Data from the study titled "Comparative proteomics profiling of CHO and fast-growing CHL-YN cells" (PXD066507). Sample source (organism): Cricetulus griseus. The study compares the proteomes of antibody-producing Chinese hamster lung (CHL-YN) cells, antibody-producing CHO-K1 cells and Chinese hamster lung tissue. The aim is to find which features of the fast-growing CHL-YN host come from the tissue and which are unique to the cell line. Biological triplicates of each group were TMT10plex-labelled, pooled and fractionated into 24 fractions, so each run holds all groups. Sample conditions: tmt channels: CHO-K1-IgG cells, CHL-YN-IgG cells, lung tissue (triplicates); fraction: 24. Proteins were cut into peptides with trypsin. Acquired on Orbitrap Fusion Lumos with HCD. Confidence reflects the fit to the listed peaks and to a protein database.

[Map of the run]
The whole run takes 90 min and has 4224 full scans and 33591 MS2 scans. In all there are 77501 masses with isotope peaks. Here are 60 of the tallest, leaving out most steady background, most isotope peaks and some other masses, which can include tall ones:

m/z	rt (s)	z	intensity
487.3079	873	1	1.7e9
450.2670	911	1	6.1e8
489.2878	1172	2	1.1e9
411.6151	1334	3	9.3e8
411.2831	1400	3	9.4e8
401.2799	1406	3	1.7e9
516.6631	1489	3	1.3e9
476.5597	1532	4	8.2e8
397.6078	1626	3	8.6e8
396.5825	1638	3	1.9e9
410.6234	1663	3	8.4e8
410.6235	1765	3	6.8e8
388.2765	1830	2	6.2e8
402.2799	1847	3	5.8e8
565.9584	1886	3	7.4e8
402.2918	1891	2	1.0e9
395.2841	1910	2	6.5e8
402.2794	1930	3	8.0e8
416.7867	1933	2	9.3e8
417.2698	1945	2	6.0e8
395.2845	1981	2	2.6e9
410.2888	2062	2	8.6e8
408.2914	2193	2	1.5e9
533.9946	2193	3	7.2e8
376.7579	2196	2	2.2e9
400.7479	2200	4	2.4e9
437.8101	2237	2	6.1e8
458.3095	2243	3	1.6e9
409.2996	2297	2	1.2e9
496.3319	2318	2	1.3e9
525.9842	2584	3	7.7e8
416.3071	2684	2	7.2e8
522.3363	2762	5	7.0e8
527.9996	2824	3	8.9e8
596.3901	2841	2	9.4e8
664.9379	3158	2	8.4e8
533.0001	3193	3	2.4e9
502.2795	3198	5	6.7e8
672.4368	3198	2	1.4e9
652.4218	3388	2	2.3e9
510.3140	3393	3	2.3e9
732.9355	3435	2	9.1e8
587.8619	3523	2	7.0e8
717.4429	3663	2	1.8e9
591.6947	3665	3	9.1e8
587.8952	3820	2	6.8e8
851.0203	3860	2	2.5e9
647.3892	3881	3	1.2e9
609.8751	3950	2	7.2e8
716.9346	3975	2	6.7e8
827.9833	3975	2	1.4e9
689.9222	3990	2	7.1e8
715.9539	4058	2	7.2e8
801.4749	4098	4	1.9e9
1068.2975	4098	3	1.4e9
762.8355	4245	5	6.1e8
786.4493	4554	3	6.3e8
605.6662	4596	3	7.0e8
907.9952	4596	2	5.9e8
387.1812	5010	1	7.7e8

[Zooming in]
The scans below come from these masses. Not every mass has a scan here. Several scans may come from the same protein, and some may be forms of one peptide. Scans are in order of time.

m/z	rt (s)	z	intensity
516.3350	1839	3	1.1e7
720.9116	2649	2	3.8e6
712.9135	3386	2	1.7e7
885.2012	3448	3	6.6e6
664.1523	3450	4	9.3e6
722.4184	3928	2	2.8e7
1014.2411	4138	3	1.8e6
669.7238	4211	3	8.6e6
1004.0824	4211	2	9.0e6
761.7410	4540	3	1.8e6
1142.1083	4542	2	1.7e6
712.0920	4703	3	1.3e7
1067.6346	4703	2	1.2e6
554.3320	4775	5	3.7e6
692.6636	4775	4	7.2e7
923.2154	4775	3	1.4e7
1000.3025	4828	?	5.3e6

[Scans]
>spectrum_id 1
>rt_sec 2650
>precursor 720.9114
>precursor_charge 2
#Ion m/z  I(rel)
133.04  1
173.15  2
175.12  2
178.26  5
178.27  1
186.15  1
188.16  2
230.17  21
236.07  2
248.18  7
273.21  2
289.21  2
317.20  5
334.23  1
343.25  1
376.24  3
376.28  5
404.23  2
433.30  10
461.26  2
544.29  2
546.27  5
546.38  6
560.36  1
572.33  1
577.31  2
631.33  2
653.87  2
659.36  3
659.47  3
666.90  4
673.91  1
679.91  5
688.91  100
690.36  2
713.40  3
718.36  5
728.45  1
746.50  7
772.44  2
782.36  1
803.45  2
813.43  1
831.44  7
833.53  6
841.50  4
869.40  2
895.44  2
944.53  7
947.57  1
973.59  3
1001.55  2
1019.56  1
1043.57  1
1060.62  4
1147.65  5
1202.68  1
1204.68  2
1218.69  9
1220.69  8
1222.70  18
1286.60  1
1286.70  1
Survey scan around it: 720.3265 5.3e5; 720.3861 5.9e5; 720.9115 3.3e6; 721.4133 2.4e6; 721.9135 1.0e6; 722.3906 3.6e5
Likeliest peptide: [+229.1629]-SSGM[+15.9949]SSLLGK[+229.1629] (99%)
Annotation: 230.17: intact tag, 289.21: a1, 317.20: b1, 376.24: a2, 376.28: y1, 404.23: b2, 433.30: y2, 461.26: b3, 544.29: b4-CH4SO, 546.38: y3, 631.33: b5-CH4SO, 659.47: y4, 688.91: prec-CH4SO++, 718.36: b6-CH4SO, 746.50: y5, 782.36: b6, 831.44: b7-CH4SO, 833.53: y6, 895.44: b7, 944.53: b8-CH4SO, 973.59: y8-CH4SO, 1001.55: b9-CH4SO, 1060.62: y9-CH4SO

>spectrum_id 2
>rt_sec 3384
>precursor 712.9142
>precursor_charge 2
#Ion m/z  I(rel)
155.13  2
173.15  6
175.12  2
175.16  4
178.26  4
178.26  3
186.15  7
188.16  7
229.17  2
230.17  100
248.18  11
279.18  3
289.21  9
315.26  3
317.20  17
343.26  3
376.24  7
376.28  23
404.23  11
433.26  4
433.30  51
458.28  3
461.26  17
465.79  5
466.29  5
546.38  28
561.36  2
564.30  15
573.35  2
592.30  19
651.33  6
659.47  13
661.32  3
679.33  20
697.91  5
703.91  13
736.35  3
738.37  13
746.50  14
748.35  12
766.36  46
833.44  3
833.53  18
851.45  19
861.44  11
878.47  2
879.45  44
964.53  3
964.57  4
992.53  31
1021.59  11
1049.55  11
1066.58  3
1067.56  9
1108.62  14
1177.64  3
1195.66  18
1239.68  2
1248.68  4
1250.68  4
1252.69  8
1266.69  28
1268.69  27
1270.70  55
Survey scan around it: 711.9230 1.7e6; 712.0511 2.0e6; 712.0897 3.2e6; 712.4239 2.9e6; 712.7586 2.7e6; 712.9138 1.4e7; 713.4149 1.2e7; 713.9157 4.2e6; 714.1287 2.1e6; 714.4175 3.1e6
Relative to scan 1, this peptide measures about 15.99 Da lighter. Shared peaks include scan 1's b2, b3, y1, y2, y3, y4, y5 and y6. Moved by the same mass: scan 1's b6 to 766.36, b7 to 879.45.
Likeliest peptide: [+229.1629]-SSGMSSLLGK[+229.1629] (99%)
Annotation: 230.17: intact tag, 289.21: a1, 317.20: b1, 376.24: a2, 376.28: y1, 404.23: b2, 433.26: a3, 433.30: y2, 461.26: b3, 546.38: y3, 564.30: a4, 592.30: b4, 651.33: a5, 659.47: y4, 661.32: b5-H2O, 679.33: b5, 703.91: prec-H2O++, 738.37: a6, 746.50: y5, 748.35: b6-H2O, 766.36: b6, 833.53: y6, 851.45: a7, 861.44: b7-H2O, 879.45: b7, 964.53: a8, 964.57: y7, 992.53: b8, 1021.59: y8, 1049.55: b9, 1108.62: y9

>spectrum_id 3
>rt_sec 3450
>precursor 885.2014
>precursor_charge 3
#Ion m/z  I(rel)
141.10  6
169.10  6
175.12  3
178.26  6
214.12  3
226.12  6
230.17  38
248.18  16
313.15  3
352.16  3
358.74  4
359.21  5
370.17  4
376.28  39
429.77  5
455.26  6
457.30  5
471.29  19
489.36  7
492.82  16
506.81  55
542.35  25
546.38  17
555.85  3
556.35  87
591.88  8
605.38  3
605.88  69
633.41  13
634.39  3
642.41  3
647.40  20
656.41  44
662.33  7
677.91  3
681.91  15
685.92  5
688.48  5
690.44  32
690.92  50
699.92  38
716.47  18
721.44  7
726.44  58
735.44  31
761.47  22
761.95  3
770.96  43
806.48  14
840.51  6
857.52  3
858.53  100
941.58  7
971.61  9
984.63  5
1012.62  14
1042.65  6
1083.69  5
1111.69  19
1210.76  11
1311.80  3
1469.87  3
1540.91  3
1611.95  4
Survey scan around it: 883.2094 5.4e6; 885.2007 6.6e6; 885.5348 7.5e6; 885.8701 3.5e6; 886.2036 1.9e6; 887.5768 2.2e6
Likeliest peptide: [+229.1629]-EK[+229.1629]PQAVVTSAAAALPAGSGIK[+229.1629] (99%)
Annotation: 141.10: internal PA-CO, 169.10: internal PA, 214.12: internal AAA, 226.12: internal PQ, 230.17: intact tag, 313.15: internal PAGS, 358.74: b2++, 359.21: b1, 370.17: internal PAGSG, 376.28: y1, 429.77: y7++, 471.29: b4++, 489.36: y2, 506.81: b5++, 546.38: y3, 556.35: b6++, 605.88: b7++, 633.41: y4, 647.40: b8-H2O++, 656.41: b8++, 688.48: a2, 690.44: y5, 690.92: b9-H2O++, 699.92: b9++, 716.47: b2, 726.44: b10-H2O++, 735.44: b10++, 761.47: y6, 761.95: b11-H2O++, 770.96: b11++, 806.48: b12++, 840.51: y7-H2O, 858.53: y7, 941.58: b4, 971.61: y8, 984.63: a5, 1012.62: b5, 1042.65: y9, 1083.69: a6, 1111.69: b6, 1210.76: b7, 1311.80: b8, 1469.87: b10, 1540.91: b11, 1611.95: b12

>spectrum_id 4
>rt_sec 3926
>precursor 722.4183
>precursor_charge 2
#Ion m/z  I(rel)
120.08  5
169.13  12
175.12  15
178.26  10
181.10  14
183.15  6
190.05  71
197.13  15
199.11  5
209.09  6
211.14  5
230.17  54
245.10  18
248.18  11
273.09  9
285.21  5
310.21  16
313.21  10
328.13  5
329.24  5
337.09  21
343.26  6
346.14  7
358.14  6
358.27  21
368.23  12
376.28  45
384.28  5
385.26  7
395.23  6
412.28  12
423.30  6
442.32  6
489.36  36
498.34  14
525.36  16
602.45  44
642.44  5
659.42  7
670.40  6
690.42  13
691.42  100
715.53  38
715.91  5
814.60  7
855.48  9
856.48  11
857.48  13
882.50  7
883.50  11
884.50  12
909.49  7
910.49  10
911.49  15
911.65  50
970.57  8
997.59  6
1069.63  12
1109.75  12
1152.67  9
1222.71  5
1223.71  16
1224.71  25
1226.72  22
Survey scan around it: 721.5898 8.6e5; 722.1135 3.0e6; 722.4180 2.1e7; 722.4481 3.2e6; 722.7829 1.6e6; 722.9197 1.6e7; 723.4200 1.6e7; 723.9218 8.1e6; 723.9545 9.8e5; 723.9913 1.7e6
Likeliest peptide: [+229.1629]-M[+15.9949]VLPMELPIR (85%)
Annotation: 175.12: y1, 230.17: intact tag, 368.23: y3-NH3, 385.26: y3, 412.28: b2-CH4SO, 498.34: y4, 525.36: b3-CH4SO, 690.42: prec-CH4SO++, 855.48: y7, 882.50: b6-CH4SO

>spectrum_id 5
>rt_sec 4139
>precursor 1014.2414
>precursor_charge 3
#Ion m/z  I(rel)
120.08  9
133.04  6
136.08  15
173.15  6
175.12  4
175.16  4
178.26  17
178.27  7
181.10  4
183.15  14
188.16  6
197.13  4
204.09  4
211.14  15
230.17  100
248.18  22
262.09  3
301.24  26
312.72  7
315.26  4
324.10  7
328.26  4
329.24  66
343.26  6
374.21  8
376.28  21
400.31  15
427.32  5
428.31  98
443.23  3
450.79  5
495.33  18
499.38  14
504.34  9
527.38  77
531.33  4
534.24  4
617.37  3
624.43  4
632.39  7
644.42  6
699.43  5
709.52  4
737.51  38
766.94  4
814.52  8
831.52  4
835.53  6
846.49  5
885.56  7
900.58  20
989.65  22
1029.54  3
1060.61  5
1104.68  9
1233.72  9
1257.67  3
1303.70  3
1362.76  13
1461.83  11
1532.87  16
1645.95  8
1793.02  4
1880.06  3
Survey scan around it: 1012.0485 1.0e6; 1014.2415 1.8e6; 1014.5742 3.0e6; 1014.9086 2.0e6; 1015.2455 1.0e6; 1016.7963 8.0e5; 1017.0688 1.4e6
Likeliest peptide: [+229.1629]-VVVPIYC[+57.0215]TSFLAVEEDK[+229.1629]QQK[+229.1629] (99%)
Annotation: 120.08: Imm-F, 133.04: Imm-C(cam), 136.08: Imm-Y, 183.15: internal PI-CO, 197.13: internal VP, 211.14: internal PI, 230.17: intact tag, 262.09: internal C[+57.0215]T, 301.24: a1, 324.10: internal YC[+57.0215], 329.24: b1, 374.21: internal PIY, 376.28: y1, 400.31: a2, 428.31: b2, 495.33: y4++, 499.38: a3, 504.34: y2, 527.38: b3, 534.24: internal PIYC[+57.0215], 617.37: y6++, 624.43: b4, 632.39: y3, 709.52: a5, 737.51: b5, 766.94: y9++, 900.58: b6, 989.65: y4, 1060.61: b7, 1104.68: y5, 1233.72: y6, 1257.67: y17++, 1362.76: y7, 1461.83: y8, 1532.87: y9, 1645.95: y10, 1793.02: y11, 1880.06: y12

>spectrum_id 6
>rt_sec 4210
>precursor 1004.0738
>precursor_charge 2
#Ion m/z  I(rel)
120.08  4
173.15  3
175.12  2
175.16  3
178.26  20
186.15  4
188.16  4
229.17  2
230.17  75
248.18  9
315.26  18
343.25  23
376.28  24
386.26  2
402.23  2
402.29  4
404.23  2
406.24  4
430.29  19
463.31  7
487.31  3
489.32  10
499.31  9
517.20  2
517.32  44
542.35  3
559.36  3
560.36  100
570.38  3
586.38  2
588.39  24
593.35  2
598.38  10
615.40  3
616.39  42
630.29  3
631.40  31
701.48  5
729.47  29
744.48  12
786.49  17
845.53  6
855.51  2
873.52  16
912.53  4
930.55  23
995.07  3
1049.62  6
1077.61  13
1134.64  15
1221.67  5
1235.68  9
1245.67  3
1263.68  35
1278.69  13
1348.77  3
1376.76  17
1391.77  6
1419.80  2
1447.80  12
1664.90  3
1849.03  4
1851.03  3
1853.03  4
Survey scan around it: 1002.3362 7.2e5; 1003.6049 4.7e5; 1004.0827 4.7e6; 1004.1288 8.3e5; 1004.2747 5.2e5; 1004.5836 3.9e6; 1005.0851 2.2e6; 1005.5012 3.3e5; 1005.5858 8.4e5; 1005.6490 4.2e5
Likeliest peptide: [+229.1629]-LSSVLGSGFGELAPSK[+229.1629] (90%)
Annotation: 120.08: Imm-F, 230.17: intact tag, 315.26: a1, 343.25: b1, 376.28: y1, 402.29: a2, 430.29: b2, 463.31: y2, 489.32: a3, 499.31: b3-H2O, 517.32: b3, 542.35: y3-H2O, 560.36: y3, 588.39: a4, 598.38: b4-H2O, 616.39: b4, 631.40: y4, 701.48: a5, 729.47: b5, 744.48: y5, 786.49: b6, 845.53: a7, 855.51: b7-H2O, 873.52: b7, 912.53: b8-H2O, 930.55: b8, 995.07: prec-H2O++, 1049.62: a9, 1077.61: b9, 1134.64: b10, 1221.67: y10, 1235.68: a11, 1245.67: b11-H2O, 1263.68: b11, 1278.69: y11, 1348.77: a12, 1376.76: b12, 1391.77: y12, 1419.80: a13, 1447.80: b13, 1664.90: y15

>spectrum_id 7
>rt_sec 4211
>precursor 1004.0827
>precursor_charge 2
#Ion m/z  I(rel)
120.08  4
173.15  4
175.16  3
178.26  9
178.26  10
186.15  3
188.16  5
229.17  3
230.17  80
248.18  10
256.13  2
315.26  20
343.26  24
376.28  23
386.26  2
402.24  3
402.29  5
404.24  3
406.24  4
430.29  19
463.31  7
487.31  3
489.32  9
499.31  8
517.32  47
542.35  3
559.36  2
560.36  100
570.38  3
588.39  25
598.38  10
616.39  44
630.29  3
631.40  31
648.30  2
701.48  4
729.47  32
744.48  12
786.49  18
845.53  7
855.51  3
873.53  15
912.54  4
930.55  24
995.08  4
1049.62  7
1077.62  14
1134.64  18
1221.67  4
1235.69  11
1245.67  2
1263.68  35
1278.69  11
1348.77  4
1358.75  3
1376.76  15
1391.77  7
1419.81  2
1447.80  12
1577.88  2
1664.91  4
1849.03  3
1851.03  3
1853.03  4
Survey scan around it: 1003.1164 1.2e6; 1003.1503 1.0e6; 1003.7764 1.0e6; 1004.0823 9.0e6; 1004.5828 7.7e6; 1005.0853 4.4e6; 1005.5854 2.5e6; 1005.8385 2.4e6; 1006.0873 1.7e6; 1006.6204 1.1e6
The same precursor as scan 6 and at about the same time. Recurring here: that scan's y2, y3, y4, y5, y10, y11, y12 and y15.
Likeliest peptide: [+229.1629]-LSSVLGSGFGELAPSK[+229.1629] (99%)
Annotation: 120.08: Imm-F, 230.17: intact tag, 256.13: internal APS, 315.26: a1, 343.26: b1, 376.28: y1, 402.29: a2, 430.29: b2, 463.31: y2, 489.32: a3, 499.31: b3-H2O, 517.32: b3, 542.35: y3-H2O, 560.36: y3, 588.39: a4, 598.38: b4-H2O, 616.39: b4, 631.40: y4, 701.48: a5, 729.47: b5, 744.48: y5, 786.49: b6, 845.53: a7, 855.51: b7-H2O, 873.53: b7, 912.54: b8-H2O, 930.55: b8, 995.08: prec-H2O++, 1049.62: a9, 1077.62: b9, 1134.64: b10, 1221.67: y10, 1235.69: a11, 1245.67: b11-H2O, 1263.68: b11, 1278.69: y11, 1348.77: a12, 1358.75: b12-H2O, 1376.76: b12, 1391.77: y12, 1419.81: a13, 1447.80: b13, 1577.88: y14, 1664.91: y15

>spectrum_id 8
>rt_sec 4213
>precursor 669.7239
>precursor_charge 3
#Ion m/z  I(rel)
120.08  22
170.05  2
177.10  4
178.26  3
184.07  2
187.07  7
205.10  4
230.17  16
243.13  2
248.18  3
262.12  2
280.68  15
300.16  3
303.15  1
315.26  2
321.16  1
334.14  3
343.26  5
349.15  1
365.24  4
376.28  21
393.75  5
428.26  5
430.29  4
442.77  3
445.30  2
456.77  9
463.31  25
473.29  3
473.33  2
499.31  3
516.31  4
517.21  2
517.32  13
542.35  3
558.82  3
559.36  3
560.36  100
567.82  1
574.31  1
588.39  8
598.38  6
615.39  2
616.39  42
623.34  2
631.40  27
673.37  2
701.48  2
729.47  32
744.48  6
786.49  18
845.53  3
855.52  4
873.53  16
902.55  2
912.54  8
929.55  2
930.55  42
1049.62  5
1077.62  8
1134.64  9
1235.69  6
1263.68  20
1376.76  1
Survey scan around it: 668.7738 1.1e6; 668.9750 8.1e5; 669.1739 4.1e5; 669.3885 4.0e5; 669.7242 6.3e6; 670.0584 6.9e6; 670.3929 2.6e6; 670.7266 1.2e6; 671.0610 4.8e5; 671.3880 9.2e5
Same neutral mass as scan 7, at another charge and at about the same time. Shared peaks include that scan's b10, b11, b12, y1, y2, y3, y4 and y5.
Likeliest peptide: [+229.1629]-LSSVLGSGFGELAPSK[+229.1629] (99%)
Annotation: 120.08: Imm-F, 177.10: internal GF-CO, 187.07: internal GE, 205.10: internal GF, 230.17: intact tag, 243.13: internal EL, 262.12: internal GFG, 280.68: y3++, 300.16: internal GEL, 315.26: a1, 334.14: internal FGE, 343.26: b1, 349.15: internal GSGF, 376.28: y1, 428.26: y6-H2O++, 430.29: b2, 445.30: y2-H2O, 456.77: y7-H2O++, 463.31: y2, 499.31: b3-H2O, 517.32: b3, 542.35: y3-H2O, 558.82: y9-H2O++, 560.36: y3, 567.82: y9++, 588.39: a4, 598.38: b4-H2O, 616.39: b4, 631.40: y4, 701.48: a5, 729.47: b5, 744.48: y5, 786.49: b6, 845.53: a7, 855.52: b7-H2O, 873.53: b7, 902.55: a8, 912.54: b8-H2O, 930.55: b8, 1049.62: a9, 1077.62: b9, 1134.64: b10, 1235.69: a11, 1263.68: b11, 1376.76: b12

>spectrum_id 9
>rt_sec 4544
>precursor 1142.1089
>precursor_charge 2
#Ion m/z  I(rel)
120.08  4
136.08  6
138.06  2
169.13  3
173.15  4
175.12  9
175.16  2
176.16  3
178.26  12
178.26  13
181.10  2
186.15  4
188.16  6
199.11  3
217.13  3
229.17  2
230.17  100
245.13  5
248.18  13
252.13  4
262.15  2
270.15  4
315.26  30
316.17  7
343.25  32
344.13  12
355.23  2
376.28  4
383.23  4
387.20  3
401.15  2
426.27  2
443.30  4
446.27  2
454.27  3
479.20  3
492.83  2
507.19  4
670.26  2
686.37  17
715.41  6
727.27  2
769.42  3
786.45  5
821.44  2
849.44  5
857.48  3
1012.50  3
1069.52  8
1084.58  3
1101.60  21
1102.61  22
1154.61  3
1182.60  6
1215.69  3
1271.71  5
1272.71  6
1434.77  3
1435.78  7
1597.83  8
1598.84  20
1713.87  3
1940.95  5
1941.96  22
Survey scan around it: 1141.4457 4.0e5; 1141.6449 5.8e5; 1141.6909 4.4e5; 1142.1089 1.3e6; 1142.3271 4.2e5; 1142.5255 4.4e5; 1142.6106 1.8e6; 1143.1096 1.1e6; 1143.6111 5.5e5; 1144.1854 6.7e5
Likeliest peptide: [+229.1629]-LPMDYYGIPFAAPTALASR (99%)
Annotation: 120.08: Imm-F, 136.08: Imm-Y, 175.12: y1, 230.17: intact tag, 252.13: internal APT-H2O, 262.15: y2, 270.15: internal APT, 315.26: a1, 316.17: internal PFA, 343.25: b1, 344.13: internal PMD, 383.23: internal PTAL, 387.20: internal PFAA, 446.27: y4, 454.27: internal PTALA, 507.19: internal PMDY, 670.26: internal PMDYY, 686.37: b4, 715.41: y7, 727.27: internal PMDYYG, 769.42: y8-NH3, 786.45: y8, 821.44: a5, 849.44: b5, 857.48: y9, 1012.50: b6, 1069.52: b7, 1084.58: y11-NH3, 1101.60: y11, 1102.61: y11 isotope, 1154.61: a8, 1182.60: b8, 1271.71: y13, 1272.71: y13 isotope, 1434.77: y14, 1597.83: y15, 1940.95: y18

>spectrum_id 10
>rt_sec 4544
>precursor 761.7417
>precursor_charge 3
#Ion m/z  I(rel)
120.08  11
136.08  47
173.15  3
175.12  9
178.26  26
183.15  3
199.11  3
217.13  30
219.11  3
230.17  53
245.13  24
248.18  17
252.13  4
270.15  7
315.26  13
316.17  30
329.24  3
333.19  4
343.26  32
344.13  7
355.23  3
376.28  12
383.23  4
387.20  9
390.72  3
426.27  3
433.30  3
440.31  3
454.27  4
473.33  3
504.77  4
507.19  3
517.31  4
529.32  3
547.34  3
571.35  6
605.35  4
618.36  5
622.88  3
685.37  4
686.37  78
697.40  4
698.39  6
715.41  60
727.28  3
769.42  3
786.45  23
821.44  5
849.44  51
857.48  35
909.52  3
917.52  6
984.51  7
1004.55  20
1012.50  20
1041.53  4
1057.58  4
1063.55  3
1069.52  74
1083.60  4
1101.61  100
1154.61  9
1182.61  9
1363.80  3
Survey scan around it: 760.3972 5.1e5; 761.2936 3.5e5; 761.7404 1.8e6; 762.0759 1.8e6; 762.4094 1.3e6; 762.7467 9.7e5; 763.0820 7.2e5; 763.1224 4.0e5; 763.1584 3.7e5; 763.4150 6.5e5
The same neutral mass as scan 9, in a different charge state and at about the same time. Shared peaks include scan 9's b6, b7, b8, y1, y7, y8, y9 and y11.
Likeliest peptide: [+229.1629]-LPMDYYGIPFAAPTALASR (99%)
Annotation: 120.08: Imm-F, 136.08: Imm-Y, 175.12: y1, 199.11: internal PT, 217.13: internal PF-CO, 219.11: internal FA, 230.17: intact tag, 245.13: internal PF, 252.13: internal APT-H2O, 270.15: internal APT, 315.26: a1, 316.17: internal PFA, 333.19: y3, 343.26: b1, 344.13: internal PMD, 383.23: internal PTAL, 387.20: internal PFAA, 440.31: b2, 454.27: internal PTALA, 507.19: internal PMDY, 517.31: y5, 571.35: b3, 618.36: y6, 686.37: b4, 697.40: y7-H2O, 698.39: y7-NH3, 715.41: y7, 727.28: internal PMDYYG, 769.42: y8-NH3, 786.45: y8, 821.44: a5, 849.44: b5, 857.48: y9, 984.51: a6, 1004.55: y10, 1012.50: b6, 1041.53: a7, 1069.52: b7, 1083.60: y11-H2O, 1101.61: y11, 1154.61: a8, 1182.61: b8

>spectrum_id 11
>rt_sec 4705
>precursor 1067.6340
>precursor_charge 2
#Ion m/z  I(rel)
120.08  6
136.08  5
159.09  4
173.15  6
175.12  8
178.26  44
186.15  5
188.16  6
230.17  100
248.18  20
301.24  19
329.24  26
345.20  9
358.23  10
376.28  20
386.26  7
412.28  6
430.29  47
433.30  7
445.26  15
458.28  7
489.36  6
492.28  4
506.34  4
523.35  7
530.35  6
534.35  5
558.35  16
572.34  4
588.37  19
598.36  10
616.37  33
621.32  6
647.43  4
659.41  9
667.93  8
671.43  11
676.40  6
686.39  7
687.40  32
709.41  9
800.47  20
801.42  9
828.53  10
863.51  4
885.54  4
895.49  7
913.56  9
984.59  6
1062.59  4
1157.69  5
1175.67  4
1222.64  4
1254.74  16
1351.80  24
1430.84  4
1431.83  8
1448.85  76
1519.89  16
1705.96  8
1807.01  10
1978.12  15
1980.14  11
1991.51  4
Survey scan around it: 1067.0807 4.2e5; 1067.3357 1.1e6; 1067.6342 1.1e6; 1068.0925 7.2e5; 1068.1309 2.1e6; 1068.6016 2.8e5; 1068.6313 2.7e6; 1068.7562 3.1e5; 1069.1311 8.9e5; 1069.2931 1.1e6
Likeliest peptide: [+229.1629]-DLLDDLK[+229.1629]SELTGK[+229.1629] (99%)
Annotation: 230.17: intact tag, 345.20: b1, 376.28: y1, 430.29: a2, 433.30: y2, 458.28: b2, 534.35: y3, 647.43: y4, 686.39: b4, 801.42: b5, 863.51: y6, 1254.74: b7-NH3
Further peaks fit a co-eluting peptide: [+229.1629]-QSIIELAQQWGEFK[+229.1629] (2+), giving 445.26: b2, 523.35: y2, 558.35: b3, 671.43: b4, 709.41: y4, 800.47: b5, 895.49: y5, 913.56: b6, 984.59: b7, 1222.64: y8

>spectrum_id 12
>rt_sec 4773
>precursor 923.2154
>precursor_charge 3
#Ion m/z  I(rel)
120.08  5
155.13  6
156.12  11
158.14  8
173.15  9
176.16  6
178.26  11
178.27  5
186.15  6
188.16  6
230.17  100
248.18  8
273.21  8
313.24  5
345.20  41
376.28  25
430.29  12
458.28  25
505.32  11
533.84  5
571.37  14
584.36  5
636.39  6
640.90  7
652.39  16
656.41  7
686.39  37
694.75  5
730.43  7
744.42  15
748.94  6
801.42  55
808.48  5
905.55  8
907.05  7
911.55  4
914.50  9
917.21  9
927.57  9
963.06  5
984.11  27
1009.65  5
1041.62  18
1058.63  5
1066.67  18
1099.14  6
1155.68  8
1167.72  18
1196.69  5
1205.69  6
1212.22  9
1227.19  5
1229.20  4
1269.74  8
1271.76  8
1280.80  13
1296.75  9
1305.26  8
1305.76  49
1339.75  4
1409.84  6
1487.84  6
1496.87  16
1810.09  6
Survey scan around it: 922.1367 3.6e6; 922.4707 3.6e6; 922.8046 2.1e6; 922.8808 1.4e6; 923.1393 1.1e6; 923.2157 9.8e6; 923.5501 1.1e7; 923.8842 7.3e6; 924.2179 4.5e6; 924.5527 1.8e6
Relative to scan 11, the neutral mass is about 633.37 Da heavier. The peaks in common include scan 11's b1, b2, b4, b5 and y1. Shifted by that mass: scan 11's y2 to 1066.67 (y5 here), y3 to 1167.72 (y6 here), y4 to 1280.80 (y7 here), y6 to 1496.87 (y9 here).
Likeliest peptide: [+229.1629]-DLLDDLK[+229.1629]SELTGK[+229.1629]FEK[+229.1629] (99%)
Annotation: 120.08: Imm-F, 230.17: intact tag, 345.20: b1, 376.28: y1, 430.29: a2, 458.28: b2, 505.32: y2, 533.84: y5++, 571.37: b3, 584.36: y6++, 636.39: b7++, 640.90: y7++, 652.39: y3, 686.39: b4, 744.42: b9++, 748.94: y9++, 801.42: b5, 808.48: y15+++, 914.50: b6, 917.21: prec-H2O+++, 927.57: y10++, 984.11: y11++, 1009.65: y4, 1041.62: y12++, 1058.63: b13++, 1066.67: y5, 1099.14: y13++, 1155.68: y14++, 1167.72: y6, 1196.69: b15++, 1212.22: y15++, 1271.76: b7, 1280.80: y7, 1409.84: y8, 1487.84: b9, 1496.87: y9

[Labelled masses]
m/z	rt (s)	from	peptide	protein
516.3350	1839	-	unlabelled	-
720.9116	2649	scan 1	[+229.1629]-SSGM[+15.9949]SSLLGK[+229.1629]	Craniofacial development protein 1 (G3I4P0)
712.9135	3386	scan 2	[+229.1629]-SSGMSSLLGK[+229.1629]	Craniofacial development protein 1 (G3I4P0)
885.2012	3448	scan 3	[+229.1629]-EK[+229.1629]PQAVVTSAAAALPAGSGIK[+229.1629]	Craniofacial development protein 1 (G3I4P0)
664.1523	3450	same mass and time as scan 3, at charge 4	[+229.1629]-EK[+229.1629]PQAVVTSAAAALPAGSGIK[+229.1629]	Craniofacial development protein 1 (G3I4P0)
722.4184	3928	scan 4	[+229.1629]-M[+15.9949]VLPMELPIR	COX2
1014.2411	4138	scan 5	[+229.1629]-VVVPIYC[+57.0215]TSFLAVEEDK[+229.1629]QQK[+229.1629]	Cherp
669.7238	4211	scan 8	[+229.1629]-LSSVLGSGFGELAPSK[+229.1629]	Ubap2
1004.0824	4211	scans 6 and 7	[+229.1629]-LSSVLGSGFGELAPSK[+229.1629]	Ubap2
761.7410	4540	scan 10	[+229.1629]-LPMDYYGIPFAAPTALASR	Ubap2
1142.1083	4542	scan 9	[+229.1629]-LPMDYYGIPFAAPTALASR	Ubap2
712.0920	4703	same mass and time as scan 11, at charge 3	[+229.1629]-DLLDDLK[+229.1629]SELTGK[+229.1629]	Annexin (A0A061IML2)
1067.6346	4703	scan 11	[+229.1629]-DLLDDLK[+229.1629]SELTGK[+229.1629]	Annexin (A0A061IML2)
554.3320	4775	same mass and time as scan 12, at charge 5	[+229.1629]-DLLDDLK[+229.1629]SELTGK[+229.1629]FEK[+229.1629]	Annexin (A0A061IML2)
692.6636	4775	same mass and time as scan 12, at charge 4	[+229.1629]-DLLDDLK[+229.1629]SELTGK[+229.1629]FEK[+229.1629]	Annexin (A0A061IML2)
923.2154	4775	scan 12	[+229.1629]-DLLDDLK[+229.1629]SELTGK[+229.1629]FEK[+229.1629]	Annexin (A0A061IML2)
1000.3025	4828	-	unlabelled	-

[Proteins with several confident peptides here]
- Scans 1, 2 and 3: 2 peptides of Craniofacial development protein 1 (I79_018423, G3I4P0). These scans cover residues 196-216 and 218-227 of its 339 residues.
- Scans 6, 7, 8, 9 and 10: 2 peptides of Ubiquitin-associated protein 2 (Ubap2, A0A8C2MDT5). These scans cover residues 352-367 and 841-859 of its 1125 residues.
- Scans 11 and 12: 2 peptides of Annexin (H671_1g1311, A0A061IML2). These scans cover residues 208-223 of its 465 residues.